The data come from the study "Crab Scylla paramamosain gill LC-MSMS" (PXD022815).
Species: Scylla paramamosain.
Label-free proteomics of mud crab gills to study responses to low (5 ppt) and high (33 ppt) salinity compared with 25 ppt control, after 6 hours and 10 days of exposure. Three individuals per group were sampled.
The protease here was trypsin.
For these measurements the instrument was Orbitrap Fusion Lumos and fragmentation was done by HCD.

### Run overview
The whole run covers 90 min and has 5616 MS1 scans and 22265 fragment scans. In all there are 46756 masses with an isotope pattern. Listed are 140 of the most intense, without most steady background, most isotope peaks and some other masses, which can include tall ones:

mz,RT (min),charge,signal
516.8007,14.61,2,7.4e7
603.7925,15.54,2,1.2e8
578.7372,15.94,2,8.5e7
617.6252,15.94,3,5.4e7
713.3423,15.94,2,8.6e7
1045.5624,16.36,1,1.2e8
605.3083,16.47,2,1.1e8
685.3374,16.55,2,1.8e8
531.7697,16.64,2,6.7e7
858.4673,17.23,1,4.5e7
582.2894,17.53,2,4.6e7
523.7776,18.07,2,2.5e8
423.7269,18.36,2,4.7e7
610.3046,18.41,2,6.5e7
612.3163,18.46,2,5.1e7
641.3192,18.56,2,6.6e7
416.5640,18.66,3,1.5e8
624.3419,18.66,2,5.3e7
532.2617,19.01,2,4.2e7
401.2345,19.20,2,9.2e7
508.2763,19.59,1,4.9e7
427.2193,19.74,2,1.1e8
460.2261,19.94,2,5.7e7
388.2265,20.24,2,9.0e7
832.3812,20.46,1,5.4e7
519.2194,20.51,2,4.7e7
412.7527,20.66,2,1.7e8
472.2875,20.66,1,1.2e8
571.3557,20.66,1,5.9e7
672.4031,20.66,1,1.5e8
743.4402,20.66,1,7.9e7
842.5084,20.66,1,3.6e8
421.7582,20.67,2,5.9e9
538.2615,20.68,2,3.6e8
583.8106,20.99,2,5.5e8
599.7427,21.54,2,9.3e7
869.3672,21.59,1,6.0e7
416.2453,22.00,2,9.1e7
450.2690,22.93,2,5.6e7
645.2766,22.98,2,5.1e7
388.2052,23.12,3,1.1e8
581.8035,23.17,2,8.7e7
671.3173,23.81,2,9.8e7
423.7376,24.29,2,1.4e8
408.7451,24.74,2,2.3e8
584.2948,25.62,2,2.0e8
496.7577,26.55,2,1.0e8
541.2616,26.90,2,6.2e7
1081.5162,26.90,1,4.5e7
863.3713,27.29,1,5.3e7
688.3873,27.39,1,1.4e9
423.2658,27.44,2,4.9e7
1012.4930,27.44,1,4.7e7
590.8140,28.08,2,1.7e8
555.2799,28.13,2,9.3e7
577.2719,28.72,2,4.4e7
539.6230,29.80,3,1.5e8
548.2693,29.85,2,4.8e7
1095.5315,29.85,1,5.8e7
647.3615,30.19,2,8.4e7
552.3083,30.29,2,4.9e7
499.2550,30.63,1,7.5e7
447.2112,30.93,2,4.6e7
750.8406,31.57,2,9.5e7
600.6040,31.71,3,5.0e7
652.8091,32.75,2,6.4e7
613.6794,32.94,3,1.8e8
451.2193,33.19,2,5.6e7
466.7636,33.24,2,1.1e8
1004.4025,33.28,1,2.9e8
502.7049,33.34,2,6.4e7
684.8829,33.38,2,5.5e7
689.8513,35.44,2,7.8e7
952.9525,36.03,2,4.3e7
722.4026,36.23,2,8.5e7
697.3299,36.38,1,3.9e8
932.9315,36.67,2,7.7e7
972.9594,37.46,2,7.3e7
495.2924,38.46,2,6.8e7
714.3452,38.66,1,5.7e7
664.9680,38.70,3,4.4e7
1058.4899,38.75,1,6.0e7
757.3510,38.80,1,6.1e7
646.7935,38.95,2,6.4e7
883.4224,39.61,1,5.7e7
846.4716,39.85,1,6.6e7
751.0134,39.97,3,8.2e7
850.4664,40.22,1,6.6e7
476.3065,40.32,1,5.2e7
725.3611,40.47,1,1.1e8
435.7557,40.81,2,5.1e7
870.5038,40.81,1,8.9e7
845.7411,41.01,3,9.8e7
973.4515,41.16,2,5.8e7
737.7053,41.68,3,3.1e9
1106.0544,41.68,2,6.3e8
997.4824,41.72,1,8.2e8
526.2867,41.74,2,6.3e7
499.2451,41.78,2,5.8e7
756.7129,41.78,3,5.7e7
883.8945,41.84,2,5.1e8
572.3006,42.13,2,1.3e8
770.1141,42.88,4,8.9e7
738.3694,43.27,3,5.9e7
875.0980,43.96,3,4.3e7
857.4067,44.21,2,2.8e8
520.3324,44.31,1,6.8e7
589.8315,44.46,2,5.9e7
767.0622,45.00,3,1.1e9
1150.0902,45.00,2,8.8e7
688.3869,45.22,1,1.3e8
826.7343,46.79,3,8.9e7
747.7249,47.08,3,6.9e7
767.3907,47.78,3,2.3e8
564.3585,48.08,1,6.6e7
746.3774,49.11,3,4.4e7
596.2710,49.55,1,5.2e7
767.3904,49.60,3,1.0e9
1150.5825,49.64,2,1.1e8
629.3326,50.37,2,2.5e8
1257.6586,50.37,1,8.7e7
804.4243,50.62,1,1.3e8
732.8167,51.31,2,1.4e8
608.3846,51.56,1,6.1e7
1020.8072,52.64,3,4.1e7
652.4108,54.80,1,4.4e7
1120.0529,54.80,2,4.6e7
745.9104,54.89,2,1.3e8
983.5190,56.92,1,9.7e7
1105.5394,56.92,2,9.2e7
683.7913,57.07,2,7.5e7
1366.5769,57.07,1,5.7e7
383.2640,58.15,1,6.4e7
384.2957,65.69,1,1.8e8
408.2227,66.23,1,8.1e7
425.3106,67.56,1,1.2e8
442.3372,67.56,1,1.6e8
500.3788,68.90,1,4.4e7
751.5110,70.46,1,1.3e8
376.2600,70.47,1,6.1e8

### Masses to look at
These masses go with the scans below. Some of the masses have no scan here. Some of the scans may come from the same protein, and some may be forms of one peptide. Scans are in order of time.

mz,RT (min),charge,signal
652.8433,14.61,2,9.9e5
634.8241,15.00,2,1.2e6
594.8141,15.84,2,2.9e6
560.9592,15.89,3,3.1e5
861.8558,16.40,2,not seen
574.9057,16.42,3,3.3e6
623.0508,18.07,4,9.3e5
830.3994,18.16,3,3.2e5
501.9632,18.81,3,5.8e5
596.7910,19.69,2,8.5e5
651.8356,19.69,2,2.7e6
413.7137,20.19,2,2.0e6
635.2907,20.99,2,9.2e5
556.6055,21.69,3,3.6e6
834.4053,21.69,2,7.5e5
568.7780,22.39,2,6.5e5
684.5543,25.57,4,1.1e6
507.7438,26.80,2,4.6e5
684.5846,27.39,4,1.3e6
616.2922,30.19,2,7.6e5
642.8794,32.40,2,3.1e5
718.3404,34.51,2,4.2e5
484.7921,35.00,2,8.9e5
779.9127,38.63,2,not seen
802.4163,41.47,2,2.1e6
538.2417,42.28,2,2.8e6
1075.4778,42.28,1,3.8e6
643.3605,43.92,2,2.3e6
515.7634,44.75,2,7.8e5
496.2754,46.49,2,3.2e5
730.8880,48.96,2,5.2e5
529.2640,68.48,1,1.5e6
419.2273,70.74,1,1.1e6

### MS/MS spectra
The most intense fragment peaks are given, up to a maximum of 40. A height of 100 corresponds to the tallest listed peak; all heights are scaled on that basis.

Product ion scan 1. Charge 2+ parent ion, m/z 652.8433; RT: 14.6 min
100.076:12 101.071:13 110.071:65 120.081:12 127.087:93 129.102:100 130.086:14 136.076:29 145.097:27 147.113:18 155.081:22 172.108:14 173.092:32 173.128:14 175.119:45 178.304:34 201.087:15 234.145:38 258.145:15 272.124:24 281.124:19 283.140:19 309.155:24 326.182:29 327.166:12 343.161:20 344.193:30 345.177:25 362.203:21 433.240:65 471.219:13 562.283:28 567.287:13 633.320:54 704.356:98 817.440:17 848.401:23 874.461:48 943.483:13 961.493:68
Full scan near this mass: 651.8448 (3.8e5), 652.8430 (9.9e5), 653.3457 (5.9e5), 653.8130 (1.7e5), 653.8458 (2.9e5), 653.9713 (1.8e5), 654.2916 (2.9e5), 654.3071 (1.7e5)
Peaks accounted for:
- y1, 147.113
- y2, 234.145
- y3, 362.203
- y4, 433.240
- y5, 562.283
- y6, 633.320
- y7, 704.356
- y8, 817.440
- y9, 874.461
- y10, 961.493
- b2, 173.092
- b3, 344.193
- b10, 943.483
- y1-H2O, 129.102
- y1-NH3, 130.086
- y3-NH3, 345.177
- b2-H2O, 155.081
- b3-H2O, 326.182
- b3-NH3, 327.166
- b5-NH3, 471.219
- a2, 145.097
- internal AE, 201.087
- internal SGI, 258.145
- internal AAE, 272.124
- internal AAEA, 343.161
- immonium Q, 101.071
Call: ATK(carb)SGIAAEAQSK [0.90]

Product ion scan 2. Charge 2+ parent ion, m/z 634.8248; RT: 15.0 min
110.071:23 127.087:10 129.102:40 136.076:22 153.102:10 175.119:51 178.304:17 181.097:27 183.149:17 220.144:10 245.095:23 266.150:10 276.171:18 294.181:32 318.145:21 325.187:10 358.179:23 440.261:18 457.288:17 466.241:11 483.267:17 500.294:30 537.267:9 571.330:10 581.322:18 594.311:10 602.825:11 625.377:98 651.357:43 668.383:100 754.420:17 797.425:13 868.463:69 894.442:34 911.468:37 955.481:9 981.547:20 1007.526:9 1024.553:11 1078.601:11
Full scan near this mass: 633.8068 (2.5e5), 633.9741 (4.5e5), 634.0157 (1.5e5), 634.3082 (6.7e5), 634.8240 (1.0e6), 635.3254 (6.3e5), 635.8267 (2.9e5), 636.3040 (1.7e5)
Peaks accounted for:
- y1, 175.119
- y4, 500.294
- y5, 571.330
- y6, 668.383
- y7, 797.425
- y8, 911.468
- y9, 1024.553
- b2, 245.095
- b3, 358.179
- y4-NH3, 483.267
- y6-NH3, 651.357
- y8-NH3, 894.442
- y9-NH3, 1007.526
- b2-CH4SO, 181.097
- b3-CH4SO, 294.181
- b5-CH4SO, 537.267
- parent-CH4SO(2+), 602.825
- internal PAP, 266.150
- internal PIN, 325.187
Call: M(ox)PINEPAPGK(carb)R [0.85]

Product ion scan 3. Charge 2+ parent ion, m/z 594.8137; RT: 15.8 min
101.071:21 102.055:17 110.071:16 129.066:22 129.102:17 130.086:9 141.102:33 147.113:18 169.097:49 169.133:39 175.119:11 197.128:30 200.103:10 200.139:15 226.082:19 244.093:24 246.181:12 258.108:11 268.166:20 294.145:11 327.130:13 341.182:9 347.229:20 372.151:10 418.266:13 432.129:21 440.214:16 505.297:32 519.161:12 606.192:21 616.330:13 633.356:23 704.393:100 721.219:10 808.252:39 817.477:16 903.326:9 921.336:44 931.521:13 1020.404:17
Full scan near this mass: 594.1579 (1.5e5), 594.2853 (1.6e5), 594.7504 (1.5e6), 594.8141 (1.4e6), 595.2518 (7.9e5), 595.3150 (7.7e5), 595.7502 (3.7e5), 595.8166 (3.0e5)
Peaks accounted for:
- y1, 147.113
- y2, 246.181
- y3, 347.229
- y4, 418.266
- y5, 505.297
- y6, 633.356
- y7, 704.393
- y8, 817.477
- y9, 931.521
- b2, 129.066
- b3, 258.108
- b4, 372.151
- y1-H2O, 129.102
- y1-NH3, 130.086
- y6-NH3, 616.330
- a2, 101.071
- immonium E, 102.055
Call: GAENIAQSATVK [0.99]

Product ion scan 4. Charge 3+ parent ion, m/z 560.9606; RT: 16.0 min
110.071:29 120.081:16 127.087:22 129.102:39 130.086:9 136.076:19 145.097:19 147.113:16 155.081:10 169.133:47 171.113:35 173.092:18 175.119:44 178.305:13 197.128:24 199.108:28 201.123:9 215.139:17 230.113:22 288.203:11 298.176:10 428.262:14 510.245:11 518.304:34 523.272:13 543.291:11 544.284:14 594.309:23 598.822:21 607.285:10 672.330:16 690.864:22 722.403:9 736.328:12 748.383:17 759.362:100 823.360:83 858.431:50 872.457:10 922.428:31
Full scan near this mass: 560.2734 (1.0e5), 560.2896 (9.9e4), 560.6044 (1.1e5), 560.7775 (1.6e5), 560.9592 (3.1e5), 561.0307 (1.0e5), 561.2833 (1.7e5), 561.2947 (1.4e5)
Peaks accounted for:
- y1, 175.119
- y7, 872.457
- y10(2+), 598.822
- y12(2+), 690.864
- b2, 173.092
- b3, 230.113
- b2-H2O, 155.081
- a2, 145.097
Call: TAGAPSPVQPTDEVRR [0.85]

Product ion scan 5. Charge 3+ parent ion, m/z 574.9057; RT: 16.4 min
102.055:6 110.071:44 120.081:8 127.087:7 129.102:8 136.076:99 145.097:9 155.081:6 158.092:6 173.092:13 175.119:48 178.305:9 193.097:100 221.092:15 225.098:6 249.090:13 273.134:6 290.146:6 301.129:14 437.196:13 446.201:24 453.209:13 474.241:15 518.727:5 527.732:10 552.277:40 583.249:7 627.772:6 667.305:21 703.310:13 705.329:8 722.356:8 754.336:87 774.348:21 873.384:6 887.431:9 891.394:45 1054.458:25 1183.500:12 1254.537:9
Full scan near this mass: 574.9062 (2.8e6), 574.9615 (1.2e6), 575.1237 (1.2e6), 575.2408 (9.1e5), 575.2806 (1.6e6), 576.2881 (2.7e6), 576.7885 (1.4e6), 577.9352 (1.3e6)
Peaks accounted for:
- y1, 175.119
- y2, 290.146
- y3, 453.209
- y4, 552.277
- y5, 667.305
- y6, 754.336
- y7, 891.394
- y7(2+), 446.201
- y8, 1054.458
- y8(2+), 527.732
- y9, 1183.500
- y10, 1254.537
- y10(2+), 627.772
- b2, 221.092
- y1-NH3, 158.092
- y7-H2O, 873.384
- y7-H2O(2+), 437.196
- y8-H2O(2+), 518.727
- y9-H2O(2+), 583.249
- a2, 193.097
- internal TA-CO, 145.097
- internal TA-H2O, 155.081
- internal TA, 173.092
- internal HS, 225.098
- internal M(ox)T, 249.090
- internal YH-CO, 273.134
- internal YH, 301.129
- immonium E, 102.055
- immonium H, 110.071
- immonium Y, 136.076
Call: GYM(ox)TAEYHSDVYDR [0.99]

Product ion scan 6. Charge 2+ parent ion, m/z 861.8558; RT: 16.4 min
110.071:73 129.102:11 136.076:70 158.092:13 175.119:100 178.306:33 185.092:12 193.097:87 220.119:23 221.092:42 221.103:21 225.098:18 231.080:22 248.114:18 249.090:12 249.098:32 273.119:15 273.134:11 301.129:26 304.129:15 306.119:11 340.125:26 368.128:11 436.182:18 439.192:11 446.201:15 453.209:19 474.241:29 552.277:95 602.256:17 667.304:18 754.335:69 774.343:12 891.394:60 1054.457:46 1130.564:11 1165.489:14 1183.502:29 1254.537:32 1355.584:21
The same neutral mass as scan 5, at another charge and at about the same time. The peaks in common include scan 5's y4, y5, y6, y7, y7(2+), y8, y9 and y10.
Peaks accounted for:
- y1, 175.119
- y3, 453.209
- y4, 552.277
- y5, 667.304
- y6, 754.335
- y7, 891.394
- y7(2+), 446.201
- y8, 1054.457
- y9, 1183.502
- y10, 1254.537
- y11, 1355.584
- b2, 221.092
- b3, 368.128
- y1-NH3, 158.092
- y2-NH3, 273.119
- y3-NH3, 436.182
- y9-H2O, 1165.489
- b3-CH4SO, 304.129
- a2, 193.097
- internal HS, 225.098
- internal M(ox)T-H2O, 231.080
- internal M(ox)T, 249.090
- internal YH-CO, 273.134
- internal YH, 301.129
- internal HSD, 340.125
- internal HSDV, 439.192
- immonium H, 110.071
- immonium Y, 136.076
Call: GYM(ox)TAEYHSDVYDR [0.99]

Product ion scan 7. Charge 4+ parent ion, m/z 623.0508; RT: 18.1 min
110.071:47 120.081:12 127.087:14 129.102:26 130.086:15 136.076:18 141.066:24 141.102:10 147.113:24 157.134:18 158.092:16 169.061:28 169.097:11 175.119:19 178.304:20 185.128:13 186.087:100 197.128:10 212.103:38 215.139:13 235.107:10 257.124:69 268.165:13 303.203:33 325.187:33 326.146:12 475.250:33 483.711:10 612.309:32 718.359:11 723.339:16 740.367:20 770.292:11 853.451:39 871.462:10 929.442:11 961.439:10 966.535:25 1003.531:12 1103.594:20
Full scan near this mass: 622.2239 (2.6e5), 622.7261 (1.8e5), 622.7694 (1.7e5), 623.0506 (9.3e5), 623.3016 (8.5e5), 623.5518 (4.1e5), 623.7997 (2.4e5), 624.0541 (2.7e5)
Peaks accounted for:
- y1, 147.113
- y3, 303.203
- y5, 475.250
- y6, 612.309
- y7, 740.367
- y8, 853.451
- y9, 966.535
- y10, 1103.594
- y13(2+), 718.359
- y17(2+), 961.439
- b2, 186.087
- b3, 257.124
- y1-H2O, 129.102
- y1-NH3, 130.086
- y7-NH3, 723.339
- y17-CH4SO(2+), 929.442
- b2-NH3, 169.061
- a2, 158.092
- internal AL-CO, 157.134
- internal AL, 185.128
- internal LT-H2O, 197.128
- internal PN, 212.103
- internal LT, 215.139
- internal PNN, 326.146
- immonium H, 110.071
Call: ANALTPNNEEM(ox)GQHLIQHGDGVK [0.99]

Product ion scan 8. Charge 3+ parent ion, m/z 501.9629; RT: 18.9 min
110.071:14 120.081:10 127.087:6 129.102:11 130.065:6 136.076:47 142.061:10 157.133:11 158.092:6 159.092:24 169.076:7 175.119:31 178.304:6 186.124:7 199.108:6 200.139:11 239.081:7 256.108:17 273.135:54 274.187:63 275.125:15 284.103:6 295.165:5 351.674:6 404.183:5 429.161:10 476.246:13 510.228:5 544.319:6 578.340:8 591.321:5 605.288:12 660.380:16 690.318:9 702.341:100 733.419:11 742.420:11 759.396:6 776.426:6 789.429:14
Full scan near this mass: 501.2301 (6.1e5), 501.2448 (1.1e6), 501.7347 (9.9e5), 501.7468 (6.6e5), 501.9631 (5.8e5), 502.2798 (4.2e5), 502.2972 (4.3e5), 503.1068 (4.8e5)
Peaks accounted for:
- y1, 175.119
- y5, 544.319
- y7, 742.420
- y12(2+), 660.380
- y1-NH3, 158.092
- a2, 157.133
Call: ALPRPVQPTAAVQR [0.75]

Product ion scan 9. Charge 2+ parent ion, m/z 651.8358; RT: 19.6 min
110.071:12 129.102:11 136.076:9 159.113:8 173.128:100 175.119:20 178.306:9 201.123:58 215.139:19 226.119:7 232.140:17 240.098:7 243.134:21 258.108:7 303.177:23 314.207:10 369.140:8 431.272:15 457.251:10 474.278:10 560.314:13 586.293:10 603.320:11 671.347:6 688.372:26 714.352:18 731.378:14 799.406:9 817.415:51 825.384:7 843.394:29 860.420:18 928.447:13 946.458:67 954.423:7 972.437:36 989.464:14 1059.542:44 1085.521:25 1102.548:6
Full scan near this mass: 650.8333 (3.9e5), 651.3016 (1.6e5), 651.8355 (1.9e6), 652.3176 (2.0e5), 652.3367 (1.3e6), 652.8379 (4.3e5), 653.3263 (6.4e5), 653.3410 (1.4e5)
Peaks accounted for:
- y1, 175.119
- y2, 232.140
- y3, 303.177
- y4, 474.278
- y5, 603.320
- y6, 731.378
- y7, 860.420
- y8, 989.464
- y9, 1102.548
- b2, 201.123
- b3, 314.207
- y4-NH3, 457.251
- y5-NH3, 586.293
- y6-NH3, 714.352
- y7-NH3, 843.394
- y8-NH3, 972.437
- y9-NH3, 1085.521
- a2, 173.128
- internal LE-CO, 215.139
- internal EQ-H2O, 240.098
- internal LE, 243.134
- internal EQ, 258.108
Call: SLLEEQEK(carb)AGR [0.80]; alternatively (carb)-SLLEEQEKAGR [0.05]

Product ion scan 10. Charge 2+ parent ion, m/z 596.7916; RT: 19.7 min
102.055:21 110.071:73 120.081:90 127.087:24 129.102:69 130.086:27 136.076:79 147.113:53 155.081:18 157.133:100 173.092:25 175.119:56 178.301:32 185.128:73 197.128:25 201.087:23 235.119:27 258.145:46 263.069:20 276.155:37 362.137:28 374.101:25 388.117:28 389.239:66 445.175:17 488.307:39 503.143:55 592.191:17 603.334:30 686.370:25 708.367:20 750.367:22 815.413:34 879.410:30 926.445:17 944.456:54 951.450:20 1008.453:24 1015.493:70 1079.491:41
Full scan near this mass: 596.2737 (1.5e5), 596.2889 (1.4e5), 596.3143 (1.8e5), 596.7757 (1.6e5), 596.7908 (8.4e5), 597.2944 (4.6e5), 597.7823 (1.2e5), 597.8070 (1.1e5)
Peaks accounted for:
- y1, 147.113
- y2, 276.155
- y3, 389.239
- y4, 488.307
- y5, 603.334
- y6, 750.367
- y7, 879.410
- y8, 1008.453
- y9, 1079.491
- b2, 185.128
- y1-H2O, 129.102
- y1-NH3, 130.086
- y2-H2O, 258.145
- y6-CH4SO, 686.370
- y7-CH4SO, 815.413
- y8-CH4SO, 944.456
- y9-CH4SO, 1015.493
- a2, 157.133
- internal M(ox)DV, 362.137
- immonium E, 102.055
Call: IAEEM(ox)DVLEK [0.99]

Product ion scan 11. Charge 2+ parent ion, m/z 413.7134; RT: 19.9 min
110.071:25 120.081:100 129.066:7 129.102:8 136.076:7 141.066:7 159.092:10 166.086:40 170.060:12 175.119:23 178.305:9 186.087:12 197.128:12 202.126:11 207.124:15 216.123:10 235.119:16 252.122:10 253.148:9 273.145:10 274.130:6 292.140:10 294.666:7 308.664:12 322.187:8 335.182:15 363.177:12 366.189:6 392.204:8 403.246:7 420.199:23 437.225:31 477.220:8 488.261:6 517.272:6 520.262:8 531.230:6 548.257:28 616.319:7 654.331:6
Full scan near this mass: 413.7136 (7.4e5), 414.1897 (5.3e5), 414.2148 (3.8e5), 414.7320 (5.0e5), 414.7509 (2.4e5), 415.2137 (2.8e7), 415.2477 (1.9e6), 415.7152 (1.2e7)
Peaks accounted for:
- y1, 166.086
- b2, 129.066
- b4, 363.177
- b5, 420.199
- b6, 548.257
- b6-NH3, 531.230
- a4, 335.182
- a5, 392.204
- a6, 520.262
- internal GQ, 186.087
- internal PH-CO, 207.124
- internal PH, 235.119
- internal GPH, 292.140
- immonium H, 110.071
- immonium F, 120.081
Call: AGPHGQLF [0.98]

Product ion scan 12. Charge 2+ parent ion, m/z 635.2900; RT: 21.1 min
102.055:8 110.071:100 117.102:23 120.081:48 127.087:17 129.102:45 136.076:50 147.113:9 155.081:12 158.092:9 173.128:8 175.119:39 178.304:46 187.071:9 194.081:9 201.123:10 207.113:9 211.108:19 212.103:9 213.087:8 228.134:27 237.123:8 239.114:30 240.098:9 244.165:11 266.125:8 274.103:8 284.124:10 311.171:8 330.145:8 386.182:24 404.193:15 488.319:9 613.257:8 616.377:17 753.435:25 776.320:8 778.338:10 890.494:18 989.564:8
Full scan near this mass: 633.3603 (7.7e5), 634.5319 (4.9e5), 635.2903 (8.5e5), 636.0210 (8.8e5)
Peaks accounted for:
- y3, 404.193
- y7, 778.338
- b2, 228.134
- y3-H2O, 386.182
- b2-NH3, 211.108
- b3-H2O, 311.171
- internal GDT, 274.103
- immonium H, 110.071
- immonium F, 120.081
- immonium Y, 136.076
Call: VQTYGDTTHTF [0.65]

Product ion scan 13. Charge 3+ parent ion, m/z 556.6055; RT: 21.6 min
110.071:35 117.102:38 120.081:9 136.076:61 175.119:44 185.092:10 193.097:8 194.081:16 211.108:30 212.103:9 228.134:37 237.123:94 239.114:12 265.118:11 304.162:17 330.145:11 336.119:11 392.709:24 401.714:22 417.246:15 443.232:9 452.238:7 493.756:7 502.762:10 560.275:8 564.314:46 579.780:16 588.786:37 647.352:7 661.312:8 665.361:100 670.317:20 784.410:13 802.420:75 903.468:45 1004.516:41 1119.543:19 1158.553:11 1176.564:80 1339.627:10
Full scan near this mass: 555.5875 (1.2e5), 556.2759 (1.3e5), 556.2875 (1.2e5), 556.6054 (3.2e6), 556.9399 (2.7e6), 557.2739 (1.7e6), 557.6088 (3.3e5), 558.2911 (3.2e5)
Peaks accounted for:
- y1, 175.119
- y2, 304.162
- y3, 417.246
- y4, 564.314
- y5, 665.361
- y6, 802.420
- y6(2+), 401.714
- y7, 903.468
- y7(2+), 452.238
- y8, 1004.516
- y8(2+), 502.762
- y9, 1119.543
- y9(2+), 560.275
- y10, 1176.564
- y10(2+), 588.786
- y11, 1339.627
- y11(2+), 670.317
- b2, 228.134
- y5-H2O, 647.352
- y6-H2O, 784.410
- y6-H2O(2+), 392.709
- y7-H2O(2+), 443.232
- y8-H2O(2+), 493.756
- y10-H2O, 1158.553
- y10-H2O(2+), 579.780
- y11-H2O(2+), 661.312
- b2-NH3, 211.108
- internal TY-CO, 237.123
- internal TH, 239.114
- internal TY, 265.118
- internal YGD, 336.119
- immonium H, 110.071
- immonium F, 120.081
- immonium Y, 136.076
Call: VQTYGDTTHTFIER [0.99]

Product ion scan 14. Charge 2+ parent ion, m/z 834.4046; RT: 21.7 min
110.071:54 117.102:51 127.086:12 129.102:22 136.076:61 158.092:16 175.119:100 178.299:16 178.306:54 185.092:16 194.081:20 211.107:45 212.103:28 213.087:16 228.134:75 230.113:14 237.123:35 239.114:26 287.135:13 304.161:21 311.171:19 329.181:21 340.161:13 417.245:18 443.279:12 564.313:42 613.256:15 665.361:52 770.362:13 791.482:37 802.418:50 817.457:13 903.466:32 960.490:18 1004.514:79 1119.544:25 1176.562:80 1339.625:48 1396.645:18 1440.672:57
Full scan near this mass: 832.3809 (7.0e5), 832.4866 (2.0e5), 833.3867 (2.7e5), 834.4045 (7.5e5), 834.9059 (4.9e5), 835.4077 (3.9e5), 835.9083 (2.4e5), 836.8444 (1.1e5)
The same neutral mass as scan 13, in a different charge state and at about the same time. Shared peaks include scan 13's y4, y5, y6, y7, y8, y9, y10 and y11.
Peaks accounted for:
- y1, 175.119
- y2, 304.161
- y3, 417.245
- y4, 564.313
- y5, 665.361
- y6, 802.418
- y7, 903.466
- y8, 1004.514
- y9, 1119.544
- y10, 1176.562
- y11, 1339.625
- y12, 1440.672
- b2, 228.134
- b3, 329.181
- y1-NH3, 158.092
- y2-NH3, 287.135
- b2-NH3, 211.107
- b3-H2O, 311.171
- internal QT-H2O, 212.103
- internal QT, 230.113
- internal TH, 239.114
- internal TTH, 340.161
- immonium H, 110.071
- immonium Y, 136.076
Call: VQTYGDTTHTFIER [0.99]

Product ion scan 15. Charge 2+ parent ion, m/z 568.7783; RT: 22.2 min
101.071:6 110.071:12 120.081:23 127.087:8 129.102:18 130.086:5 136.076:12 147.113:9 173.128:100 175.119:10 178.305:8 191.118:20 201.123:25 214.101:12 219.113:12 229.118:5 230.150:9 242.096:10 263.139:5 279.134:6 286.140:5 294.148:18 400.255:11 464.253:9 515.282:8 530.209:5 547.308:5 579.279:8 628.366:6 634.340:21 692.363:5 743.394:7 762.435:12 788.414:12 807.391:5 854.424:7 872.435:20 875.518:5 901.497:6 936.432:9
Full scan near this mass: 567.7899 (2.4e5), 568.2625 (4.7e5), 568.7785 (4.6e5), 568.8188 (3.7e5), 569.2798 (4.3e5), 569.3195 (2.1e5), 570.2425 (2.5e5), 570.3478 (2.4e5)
Peaks accounted for:
- y1, 147.113
- y2, 294.148
- y4, 464.253
- y5, 579.279
- y6, 692.363
- y7, 807.391
- y8, 936.432
- b2, 201.123
- y1-H2O, 129.102
- y1-NH3, 130.086
- y2-CH4SO, 230.150
- y4-CH4SO, 400.255
- y5-CH4SO, 515.282
- y6-CH4SO, 628.366
- y7-CH4SO, 743.394
- y8-CH4SO, 872.435
- a2, 173.128
- internal LDG, 286.140
Call: TVEDLDGIM(ox)K [0.99]

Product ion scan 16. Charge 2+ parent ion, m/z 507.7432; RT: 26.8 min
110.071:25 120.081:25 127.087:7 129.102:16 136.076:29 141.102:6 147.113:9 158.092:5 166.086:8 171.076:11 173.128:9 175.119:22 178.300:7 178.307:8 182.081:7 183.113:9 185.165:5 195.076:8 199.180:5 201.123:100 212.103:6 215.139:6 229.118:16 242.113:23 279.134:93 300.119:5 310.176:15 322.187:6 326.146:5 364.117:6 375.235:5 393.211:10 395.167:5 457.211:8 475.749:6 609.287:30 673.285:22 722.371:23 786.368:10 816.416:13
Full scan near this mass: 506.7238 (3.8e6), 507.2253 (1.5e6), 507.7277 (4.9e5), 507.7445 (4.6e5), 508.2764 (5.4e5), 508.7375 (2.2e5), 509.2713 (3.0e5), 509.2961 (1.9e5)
Peaks accounted for:
- y1, 147.113
- y2, 310.176
- y3, 457.211
- y5, 673.285
- y6, 786.368
- b2, 229.118
- y1-H2O, 129.102
- y3-CH4SO, 393.211
- y5-CH4SO, 609.287
- y6-CH4SO, 722.371
- a2, 201.123
- internal SEM(ox), 364.117
- immonium Y, 136.076
Call: DLLSEM(ox)YK [0.85]

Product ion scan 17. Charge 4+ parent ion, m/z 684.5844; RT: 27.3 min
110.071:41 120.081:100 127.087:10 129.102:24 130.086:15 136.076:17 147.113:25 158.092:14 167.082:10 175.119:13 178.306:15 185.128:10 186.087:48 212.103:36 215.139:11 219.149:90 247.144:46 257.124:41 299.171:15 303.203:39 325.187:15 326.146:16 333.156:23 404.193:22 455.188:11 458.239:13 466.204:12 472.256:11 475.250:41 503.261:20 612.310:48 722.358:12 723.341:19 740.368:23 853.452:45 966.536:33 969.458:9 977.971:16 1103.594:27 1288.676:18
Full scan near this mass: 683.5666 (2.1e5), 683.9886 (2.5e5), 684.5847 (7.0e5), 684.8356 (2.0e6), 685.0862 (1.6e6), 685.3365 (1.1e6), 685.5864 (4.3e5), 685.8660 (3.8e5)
Against scan 7, the neutral mass is about 246.13 Da heavier. The peaks in common include that scan's y1, y3, y5, y6, y7, y8, y9 and y10. Shifted by that mass: that scan's b3 to 503.261 (b5 here).
Peaks accounted for:
- y1, 147.113
- y3, 303.203
- y5, 475.250
- y6, 612.310
- y7, 740.368
- y8, 853.452
- y9, 966.536
- y10, 1103.594
- y12, 1288.676
- b2, 247.144
- b5, 503.261
- y1-H2O, 129.102
- y1-NH3, 130.086
- y7-H2O, 722.358
- y7-NH3, 723.341
- a2, 219.149
- internal AN-CO, 158.092
- internal AL, 185.128
- internal AN, 186.087
- internal PN, 212.103
- internal LT, 215.139
- internal ANA, 257.124
- internal NAL, 299.171
- internal PNN, 326.146
- internal FAN, 333.156
- internal FANA, 404.193
- internal PNNE, 455.188
- immonium H, 110.071
- immonium F, 120.081
Call: VFANALTPNNEEM(ox)GQHLIQHGDGVK [0.90]

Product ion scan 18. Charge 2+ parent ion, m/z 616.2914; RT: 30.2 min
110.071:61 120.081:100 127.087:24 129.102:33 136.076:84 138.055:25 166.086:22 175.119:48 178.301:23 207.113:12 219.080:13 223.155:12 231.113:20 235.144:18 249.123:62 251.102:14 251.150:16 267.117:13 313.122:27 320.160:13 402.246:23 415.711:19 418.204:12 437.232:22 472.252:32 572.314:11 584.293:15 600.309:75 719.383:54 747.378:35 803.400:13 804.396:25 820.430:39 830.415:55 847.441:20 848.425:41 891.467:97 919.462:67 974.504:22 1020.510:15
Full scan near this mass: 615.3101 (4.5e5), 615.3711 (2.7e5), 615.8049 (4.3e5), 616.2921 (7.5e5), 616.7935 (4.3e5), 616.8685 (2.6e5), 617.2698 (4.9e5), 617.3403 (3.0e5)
Peaks accounted for:
- y1, 166.086
- y2, 313.122
- b4, 472.252
- b5, 600.309
- b6, 747.378
- b7, 848.425
- b8, 919.462
- y2-CH4SO, 249.123
- y3-CH4SO, 320.160
- b7-H2O, 830.415
- b7-H2O(2+), 415.711
- a5, 572.314
- a6, 719.383
- a7, 820.430
- a8, 891.467
- parent-CH4SO(2+), 584.293
- immonium F, 120.081
Call: RVSEQFTAM(ox)F [0.99]

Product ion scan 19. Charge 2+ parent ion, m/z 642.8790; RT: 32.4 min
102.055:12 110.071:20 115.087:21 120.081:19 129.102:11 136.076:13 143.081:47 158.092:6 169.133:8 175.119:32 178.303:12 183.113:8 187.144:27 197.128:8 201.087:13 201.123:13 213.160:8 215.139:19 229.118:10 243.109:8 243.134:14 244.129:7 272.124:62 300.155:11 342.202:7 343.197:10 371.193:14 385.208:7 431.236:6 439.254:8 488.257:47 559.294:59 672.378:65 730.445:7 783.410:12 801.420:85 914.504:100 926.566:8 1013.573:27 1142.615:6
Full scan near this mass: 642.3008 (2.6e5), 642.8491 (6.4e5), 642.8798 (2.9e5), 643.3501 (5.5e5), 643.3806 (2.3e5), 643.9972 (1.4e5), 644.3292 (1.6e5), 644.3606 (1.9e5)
Peaks accounted for: none made
Call: no peptide assigned

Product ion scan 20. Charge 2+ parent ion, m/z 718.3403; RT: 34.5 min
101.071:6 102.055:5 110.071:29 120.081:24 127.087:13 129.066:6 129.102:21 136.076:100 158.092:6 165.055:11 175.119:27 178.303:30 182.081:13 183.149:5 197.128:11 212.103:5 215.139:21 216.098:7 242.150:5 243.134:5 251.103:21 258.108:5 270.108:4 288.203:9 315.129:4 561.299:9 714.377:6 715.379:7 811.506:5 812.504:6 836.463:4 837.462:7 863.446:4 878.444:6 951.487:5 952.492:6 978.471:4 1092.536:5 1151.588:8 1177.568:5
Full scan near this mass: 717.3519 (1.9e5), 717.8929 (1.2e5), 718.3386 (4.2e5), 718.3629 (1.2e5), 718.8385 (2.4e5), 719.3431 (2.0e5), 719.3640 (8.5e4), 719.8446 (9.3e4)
Peaks accounted for:
- y1, 182.081
- b6, 714.377
- immonium Q, 101.071
- immonium E, 102.055
- immonium Y, 136.076
Call: KSQIQEYVDYY [0.60]

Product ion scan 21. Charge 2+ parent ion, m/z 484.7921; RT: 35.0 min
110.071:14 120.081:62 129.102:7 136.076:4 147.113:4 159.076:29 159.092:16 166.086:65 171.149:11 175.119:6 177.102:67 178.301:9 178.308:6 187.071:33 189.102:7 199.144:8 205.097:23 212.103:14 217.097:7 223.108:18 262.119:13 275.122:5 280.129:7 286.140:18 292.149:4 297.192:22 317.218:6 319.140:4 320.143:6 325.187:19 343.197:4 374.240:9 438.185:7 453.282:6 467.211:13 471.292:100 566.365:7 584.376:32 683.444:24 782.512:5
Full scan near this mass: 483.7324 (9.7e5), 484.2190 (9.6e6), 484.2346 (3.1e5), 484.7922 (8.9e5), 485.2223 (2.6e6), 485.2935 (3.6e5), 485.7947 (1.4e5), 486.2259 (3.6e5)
Peaks accounted for:
- y1, 147.113
- y3, 317.218
- y4, 374.240
- y5, 471.292
- y6, 584.376
- y7, 683.444
- y8, 782.512
- b2, 187.071
- b3, 286.140
- y1-H2O, 129.102
- a2, 159.076
- internal PGG, 212.103
- internal LPGG, 325.187
Call: DAVVLPGGLK [0.99]

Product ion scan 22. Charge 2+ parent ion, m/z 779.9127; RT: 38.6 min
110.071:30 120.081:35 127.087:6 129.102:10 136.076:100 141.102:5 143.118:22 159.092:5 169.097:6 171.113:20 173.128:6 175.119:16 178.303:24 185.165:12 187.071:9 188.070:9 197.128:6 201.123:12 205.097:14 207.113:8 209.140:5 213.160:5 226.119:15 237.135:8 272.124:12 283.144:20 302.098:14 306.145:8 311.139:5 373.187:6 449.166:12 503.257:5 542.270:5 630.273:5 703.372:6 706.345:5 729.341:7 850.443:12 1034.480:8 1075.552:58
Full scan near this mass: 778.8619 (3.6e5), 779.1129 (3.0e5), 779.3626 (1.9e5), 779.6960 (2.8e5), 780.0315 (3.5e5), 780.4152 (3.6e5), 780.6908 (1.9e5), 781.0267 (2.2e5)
Peaks accounted for:
- y1, 175.119
- y4, 503.257
- y6, 703.372
- y7, 850.443
- y9, 1075.552
- b2, 213.160
- a2, 185.165
- internal VDG, 272.124
- internal PQF, 373.187
- immonium F, 120.081
Call: IVDGVPQFTVAQER [0.90]

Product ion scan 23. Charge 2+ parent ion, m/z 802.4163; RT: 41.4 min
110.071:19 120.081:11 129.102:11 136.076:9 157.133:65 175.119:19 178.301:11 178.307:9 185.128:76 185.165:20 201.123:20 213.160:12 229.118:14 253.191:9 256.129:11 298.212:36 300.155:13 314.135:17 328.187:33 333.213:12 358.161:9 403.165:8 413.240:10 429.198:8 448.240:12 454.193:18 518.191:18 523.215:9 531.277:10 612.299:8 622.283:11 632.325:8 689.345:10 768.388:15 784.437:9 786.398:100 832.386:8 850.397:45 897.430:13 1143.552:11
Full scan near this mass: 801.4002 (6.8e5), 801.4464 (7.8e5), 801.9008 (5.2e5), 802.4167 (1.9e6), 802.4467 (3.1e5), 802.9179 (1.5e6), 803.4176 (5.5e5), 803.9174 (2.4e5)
Peaks accounted for:
- y3, 333.213
- y4, 448.240
- y8, 850.397
- b2, 185.128
- b3, 298.212
- y1-H2O, 129.102
- y5-CH4SO, 531.277
- y6-CH4SO, 632.325
- y7-CH4SO, 689.345
- y8-CH4SO, 786.398
- y8-H2O, 832.386
- y11-CH4SO, 1143.552
- a2, 157.133
- internal PGT, 256.129
- internal LVD, 328.187
- internal DLE, 358.161
- internal PGTM(ox), 403.165
- internal PGTM(ox)D, 518.191
Call: AILVDLEPGTM(ox)DSVK [0.90]

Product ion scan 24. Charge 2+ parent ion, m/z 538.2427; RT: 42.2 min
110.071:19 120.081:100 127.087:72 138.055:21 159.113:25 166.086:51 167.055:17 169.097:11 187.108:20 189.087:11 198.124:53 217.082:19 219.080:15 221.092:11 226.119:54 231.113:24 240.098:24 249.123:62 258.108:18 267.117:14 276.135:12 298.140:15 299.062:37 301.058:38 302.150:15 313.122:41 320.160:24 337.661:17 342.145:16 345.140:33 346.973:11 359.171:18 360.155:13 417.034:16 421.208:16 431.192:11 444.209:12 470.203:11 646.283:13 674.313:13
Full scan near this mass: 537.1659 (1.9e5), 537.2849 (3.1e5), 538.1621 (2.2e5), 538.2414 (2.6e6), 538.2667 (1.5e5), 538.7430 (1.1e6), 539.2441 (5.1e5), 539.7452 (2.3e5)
Relative to scan 18, the neutral mass is about 156.10 Da lighter. Recurring here: scan 18's y1 and y2. Shifted by that mass: that scan's b5 to 444.209 (b4 here).
Peaks accounted for:
- y1, 166.086
- y2, 313.122
- b2, 187.108
- b4, 444.209
- y2-CH4SO, 249.123
- y3-CH4SO, 320.160
- y4-CH4SO, 421.208
- b2-H2O, 169.097
- b3-H2O, 298.140
- b6-H2O, 674.313
- a2, 159.113
- internal SEQ, 345.140
- immonium F, 120.081
Call: VSEQFTAM(ox)F [0.99]

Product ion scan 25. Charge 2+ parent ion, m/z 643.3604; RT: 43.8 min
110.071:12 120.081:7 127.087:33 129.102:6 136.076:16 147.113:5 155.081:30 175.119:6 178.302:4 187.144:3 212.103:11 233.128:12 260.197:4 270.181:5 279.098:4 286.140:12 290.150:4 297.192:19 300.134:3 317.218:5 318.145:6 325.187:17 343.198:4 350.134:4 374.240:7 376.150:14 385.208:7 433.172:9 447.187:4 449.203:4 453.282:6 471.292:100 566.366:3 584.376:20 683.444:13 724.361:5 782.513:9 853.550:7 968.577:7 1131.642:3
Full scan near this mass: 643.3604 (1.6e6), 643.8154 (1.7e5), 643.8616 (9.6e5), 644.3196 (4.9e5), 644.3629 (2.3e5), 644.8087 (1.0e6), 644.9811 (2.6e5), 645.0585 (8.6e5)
Relative to scan 21, the neutral mass is about 317.14 Da heavier. Shared peaks include scan 21's y1, y3, y4, y5, y6, y7 and y8.
Peaks accounted for:
- y1, 147.113
- y2, 260.197
- y3, 317.218
- y4, 374.240
- y5, 471.292
- y6, 584.376
- y7, 683.444
- y8, 782.513
- y9, 853.550
- y10, 968.577
- y11, 1131.642
- b2, 155.081
- b3, 318.145
- b4, 433.172
- y1-H2O, 129.102
- b3-H2O, 300.134
- a2, 127.087
- a3, 290.150
- internal PGG, 212.103
- internal AVV, 270.181
- internal YD, 279.098
- internal DAV, 286.140
- internal LPGG, 325.187
- internal YDA, 350.134
- internal PYD, 376.150
- internal DAVV, 385.208
- internal PYDA, 447.187
- internal YDAV, 449.203
- immonium Y, 136.076
Call: GPYDAVVLPGGLK [0.99]

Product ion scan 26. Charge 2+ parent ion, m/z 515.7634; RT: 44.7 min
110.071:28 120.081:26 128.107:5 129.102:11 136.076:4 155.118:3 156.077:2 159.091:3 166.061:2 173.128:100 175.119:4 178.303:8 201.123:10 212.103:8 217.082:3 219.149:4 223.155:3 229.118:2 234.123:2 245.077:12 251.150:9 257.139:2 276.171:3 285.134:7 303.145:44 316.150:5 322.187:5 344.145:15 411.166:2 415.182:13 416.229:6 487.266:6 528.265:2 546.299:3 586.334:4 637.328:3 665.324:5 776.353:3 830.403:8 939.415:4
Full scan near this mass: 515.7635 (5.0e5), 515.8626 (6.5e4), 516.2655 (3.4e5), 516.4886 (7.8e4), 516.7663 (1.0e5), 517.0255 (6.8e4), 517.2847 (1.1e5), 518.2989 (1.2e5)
Peaks accounted for:
- y2, 303.145
- y3, 416.229
- y4, 487.266
- y5, 586.334
- y7, 830.403
- b2, 201.123
- b3, 316.150
- y2-H2O, 285.134
- a2, 173.128
- internal DE-CO, 217.082
- internal LH-CO, 223.155
- internal ID, 229.118
- internal DE, 245.077
- internal LH, 251.150
- internal ALH, 322.187
- internal DEV, 344.145
- internal DEVA, 415.182
- immonium H, 110.071
- immonium F, 120.081
Call: SIDEVALHF [0.99]

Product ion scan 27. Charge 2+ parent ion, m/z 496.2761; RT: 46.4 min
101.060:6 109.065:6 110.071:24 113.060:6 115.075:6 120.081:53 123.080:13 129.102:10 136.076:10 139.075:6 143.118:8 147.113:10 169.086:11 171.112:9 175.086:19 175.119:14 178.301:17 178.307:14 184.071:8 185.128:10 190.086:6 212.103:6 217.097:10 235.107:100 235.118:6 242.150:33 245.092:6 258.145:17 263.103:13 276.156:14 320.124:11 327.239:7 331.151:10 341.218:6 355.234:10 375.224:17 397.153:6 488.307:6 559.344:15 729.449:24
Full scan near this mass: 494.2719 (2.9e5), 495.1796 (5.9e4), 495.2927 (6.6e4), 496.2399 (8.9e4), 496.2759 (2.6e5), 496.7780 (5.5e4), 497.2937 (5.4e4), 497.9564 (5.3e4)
Peaks accounted for:
- y1, 147.113
- y2, 276.156
- y3, 375.224
- y4, 488.307
- y5, 559.344
- y7, 729.449
- b2, 263.103
- b3, 320.124
- y1-H2O, 129.102
- y2-H2O, 258.145
- b2-H2O, 245.092
- a2, 235.107
- internal GL-CO, 143.118
- internal GL, 171.112
- internal LA, 185.128
- internal GLA, 242.150
- internal GLAL, 355.234
- immonium F, 120.081
Call: DFGLALVEK [0.99]

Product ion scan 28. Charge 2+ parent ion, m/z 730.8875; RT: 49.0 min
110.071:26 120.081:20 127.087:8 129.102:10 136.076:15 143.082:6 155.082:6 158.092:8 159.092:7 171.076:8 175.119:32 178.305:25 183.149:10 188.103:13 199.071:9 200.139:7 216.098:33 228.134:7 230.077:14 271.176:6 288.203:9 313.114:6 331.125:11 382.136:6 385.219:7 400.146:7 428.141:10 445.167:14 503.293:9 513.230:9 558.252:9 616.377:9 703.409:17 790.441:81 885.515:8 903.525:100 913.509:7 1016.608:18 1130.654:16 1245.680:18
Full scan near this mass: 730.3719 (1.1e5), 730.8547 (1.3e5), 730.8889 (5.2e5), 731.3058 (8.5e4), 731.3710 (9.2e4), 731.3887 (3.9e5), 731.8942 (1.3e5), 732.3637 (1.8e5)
Peaks accounted for:
- y1, 175.119
- y2, 288.203
- y4, 503.293
- y5, 616.377
- y6, 703.409
- y7, 790.441
- y8, 903.525
- y9, 1016.608
- y10, 1130.654
- y11, 1245.680
- b2, 216.098
- b3, 331.125
- b4, 445.167
- b5, 558.252
- y1-NH3, 158.092
- y2-NH3, 271.176
- y3-NH3, 385.219
- y8-H2O, 885.515
- b2-NH3, 199.071
- b3-H2O, 313.114
- b4-NH3, 428.141
- a2, 188.103
- internal NI-CO, 200.139
- internal NI, 228.134
- internal DN, 230.077
Call: NTDNIISSITNLR [0.99]

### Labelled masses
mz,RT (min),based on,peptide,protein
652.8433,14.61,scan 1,ATK(carb)SGIAAEAQSK,Transgelin (A0AAW0T5X2)
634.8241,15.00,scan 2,M(ox)PINEPAPGK(carb)R,4-hydroxyphenylpyruvate dioxygenase (A0AAW0TD98)
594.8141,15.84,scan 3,GAENIAQSATVK,DJ-1/PfpI domain-containing protein (A0AAW0UG84)
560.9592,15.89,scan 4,TAGAPSPVQPTDEVRR,Uncharacterized protein (A0AAW0TKJ5)
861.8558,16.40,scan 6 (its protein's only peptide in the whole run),GYM(ox)TAEYHSDVYDR,Sex-regulated protein janus-A (A0AAW0SUM7) (rests on one peptide)
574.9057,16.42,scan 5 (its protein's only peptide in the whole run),GYM(ox)TAEYHSDVYDR,Sex-regulated protein janus-A (A0AAW0SUM7) (rests on one peptide)
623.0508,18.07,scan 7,ANALTPNNEEM(ox)GQHLIQHGDGVK,4-hydroxyphenylpyruvate dioxygenase (A0AAW0TD98)
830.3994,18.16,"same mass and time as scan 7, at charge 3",ANALTPNNEEM(ox)GQHLIQHGDGVK,4-hydroxyphenylpyruvate dioxygenase (A0AAW0TD98)
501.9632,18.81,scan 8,ALPRPVQPTAAVQR (uncertain),"Uncharacterized protein (A0AAW0TKJ5), if the peptide is right"
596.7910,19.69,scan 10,IAEEM(ox)DVLEK,4-hydroxyphenylpyruvate dioxygenase (A0AAW0TD98)
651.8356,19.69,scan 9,SLLEEQEK(carb)AGR (site uncertain),DJ-1/PfpI domain-containing protein (A0AAW0UG84)
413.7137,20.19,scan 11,AGPHGQLF,Tubulin beta chain (A0AAW0V3A9)
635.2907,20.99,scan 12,VQTYGDTTHTF (uncertain),"4-hydroxyphenylpyruvate dioxygenase (A0AAW0TD98), if the peptide is right"
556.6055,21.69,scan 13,VQTYGDTTHTFIER,4-hydroxyphenylpyruvate dioxygenase (A0AAW0TD98)
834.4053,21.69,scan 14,VQTYGDTTHTFIER,4-hydroxyphenylpyruvate dioxygenase (A0AAW0TD98)
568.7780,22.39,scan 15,TVEDLDGIM(ox)K,4-hydroxyphenylpyruvate dioxygenase (A0AAW0TD98)
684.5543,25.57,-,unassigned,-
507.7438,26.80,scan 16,DLLSEM(ox)YK,glutathione transferase (A0AAW0TIX1)
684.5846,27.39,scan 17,VFANALTPNNEEM(ox)GQHLIQHGDGVK,4-hydroxyphenylpyruvate dioxygenase (A0AAW0TD98)
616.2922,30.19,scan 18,RVSEQFTAM(ox)F,Tubulin beta chain (A0AAW0V3A9)
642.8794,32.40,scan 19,unassigned,-
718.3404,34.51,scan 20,KSQIQEYVDYY (uncertain),"4-hydroxyphenylpyruvate dioxygenase (A0AAW0TD98), if the peptide is right"
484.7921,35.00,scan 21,DAVVLPGGLK,DJ-1/PfpI domain-containing protein (A0AAW0UG84)
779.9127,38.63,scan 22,IVDGVPQFTVAQER,Uncharacterized protein (A0AAW0TKJ5)
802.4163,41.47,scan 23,AILVDLEPGTM(ox)DSVK,a variant or close relative of Tubulin beta chain (A0AAW0V3A9)
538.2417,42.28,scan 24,VSEQFTAM(ox)F,Tubulin beta chain (A0AAW0V3A9)
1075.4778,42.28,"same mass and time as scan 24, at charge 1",VSEQFTAM(ox)F,Tubulin beta chain (A0AAW0V3A9)
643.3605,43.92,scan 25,GPYDAVVLPGGLK,DJ-1/PfpI domain-containing protein (A0AAW0UG84)
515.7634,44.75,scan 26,SIDEVALHF,glutathione transferase (A0AAW0TIX1)
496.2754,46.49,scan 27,DFGLALVEK,DJ-1/PfpI domain-containing protein (A0AAW0UG84)
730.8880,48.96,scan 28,NTDNIISSITNLR,4-hydroxyphenylpyruvate dioxygenase (A0AAW0TD98)
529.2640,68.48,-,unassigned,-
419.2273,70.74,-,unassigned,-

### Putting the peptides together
- Scans 2, 7, 10, 13, 14, 15, 17 and 28: 7 peptides of 4-hydroxyphenylpyruvate dioxygenase (O3P69_012295, A0AAW0TD98). These scans cover residues 70-94, 99-108, 136-149, 239-249, 271-283 and 311-320 of its 382 residues. Scans 12 and 20 may belong here too.
- Scans 3, 9, 21, 25 and 27: 5 peptides of DJ-1/PfpI domain-containing protein (O3P69_004579, A0AAW0UG84). These scans cover residues 14-49 and 113-121 of its 138 residues.
- Scans 4 and 22: 2 peptides of Uncharacterized protein (O3P69_020269, A0AAW0TKJ5). These scans cover residues 301-316 and 1096-1109 of its 1414 residues. Scan 8 may belong here too.
- Scans 11, 18, 23 and 24: 4 peptides of Tubulin beta chain (O3P69_006980, A0AAW0V3A9) or of its close relatives.
- Scans 16 and 26: 2 peptides of glutathione transferase (O3P69_018200, A0AAW0TIX1). These scans cover residues 97-104 and 160-168 of its 203 residues.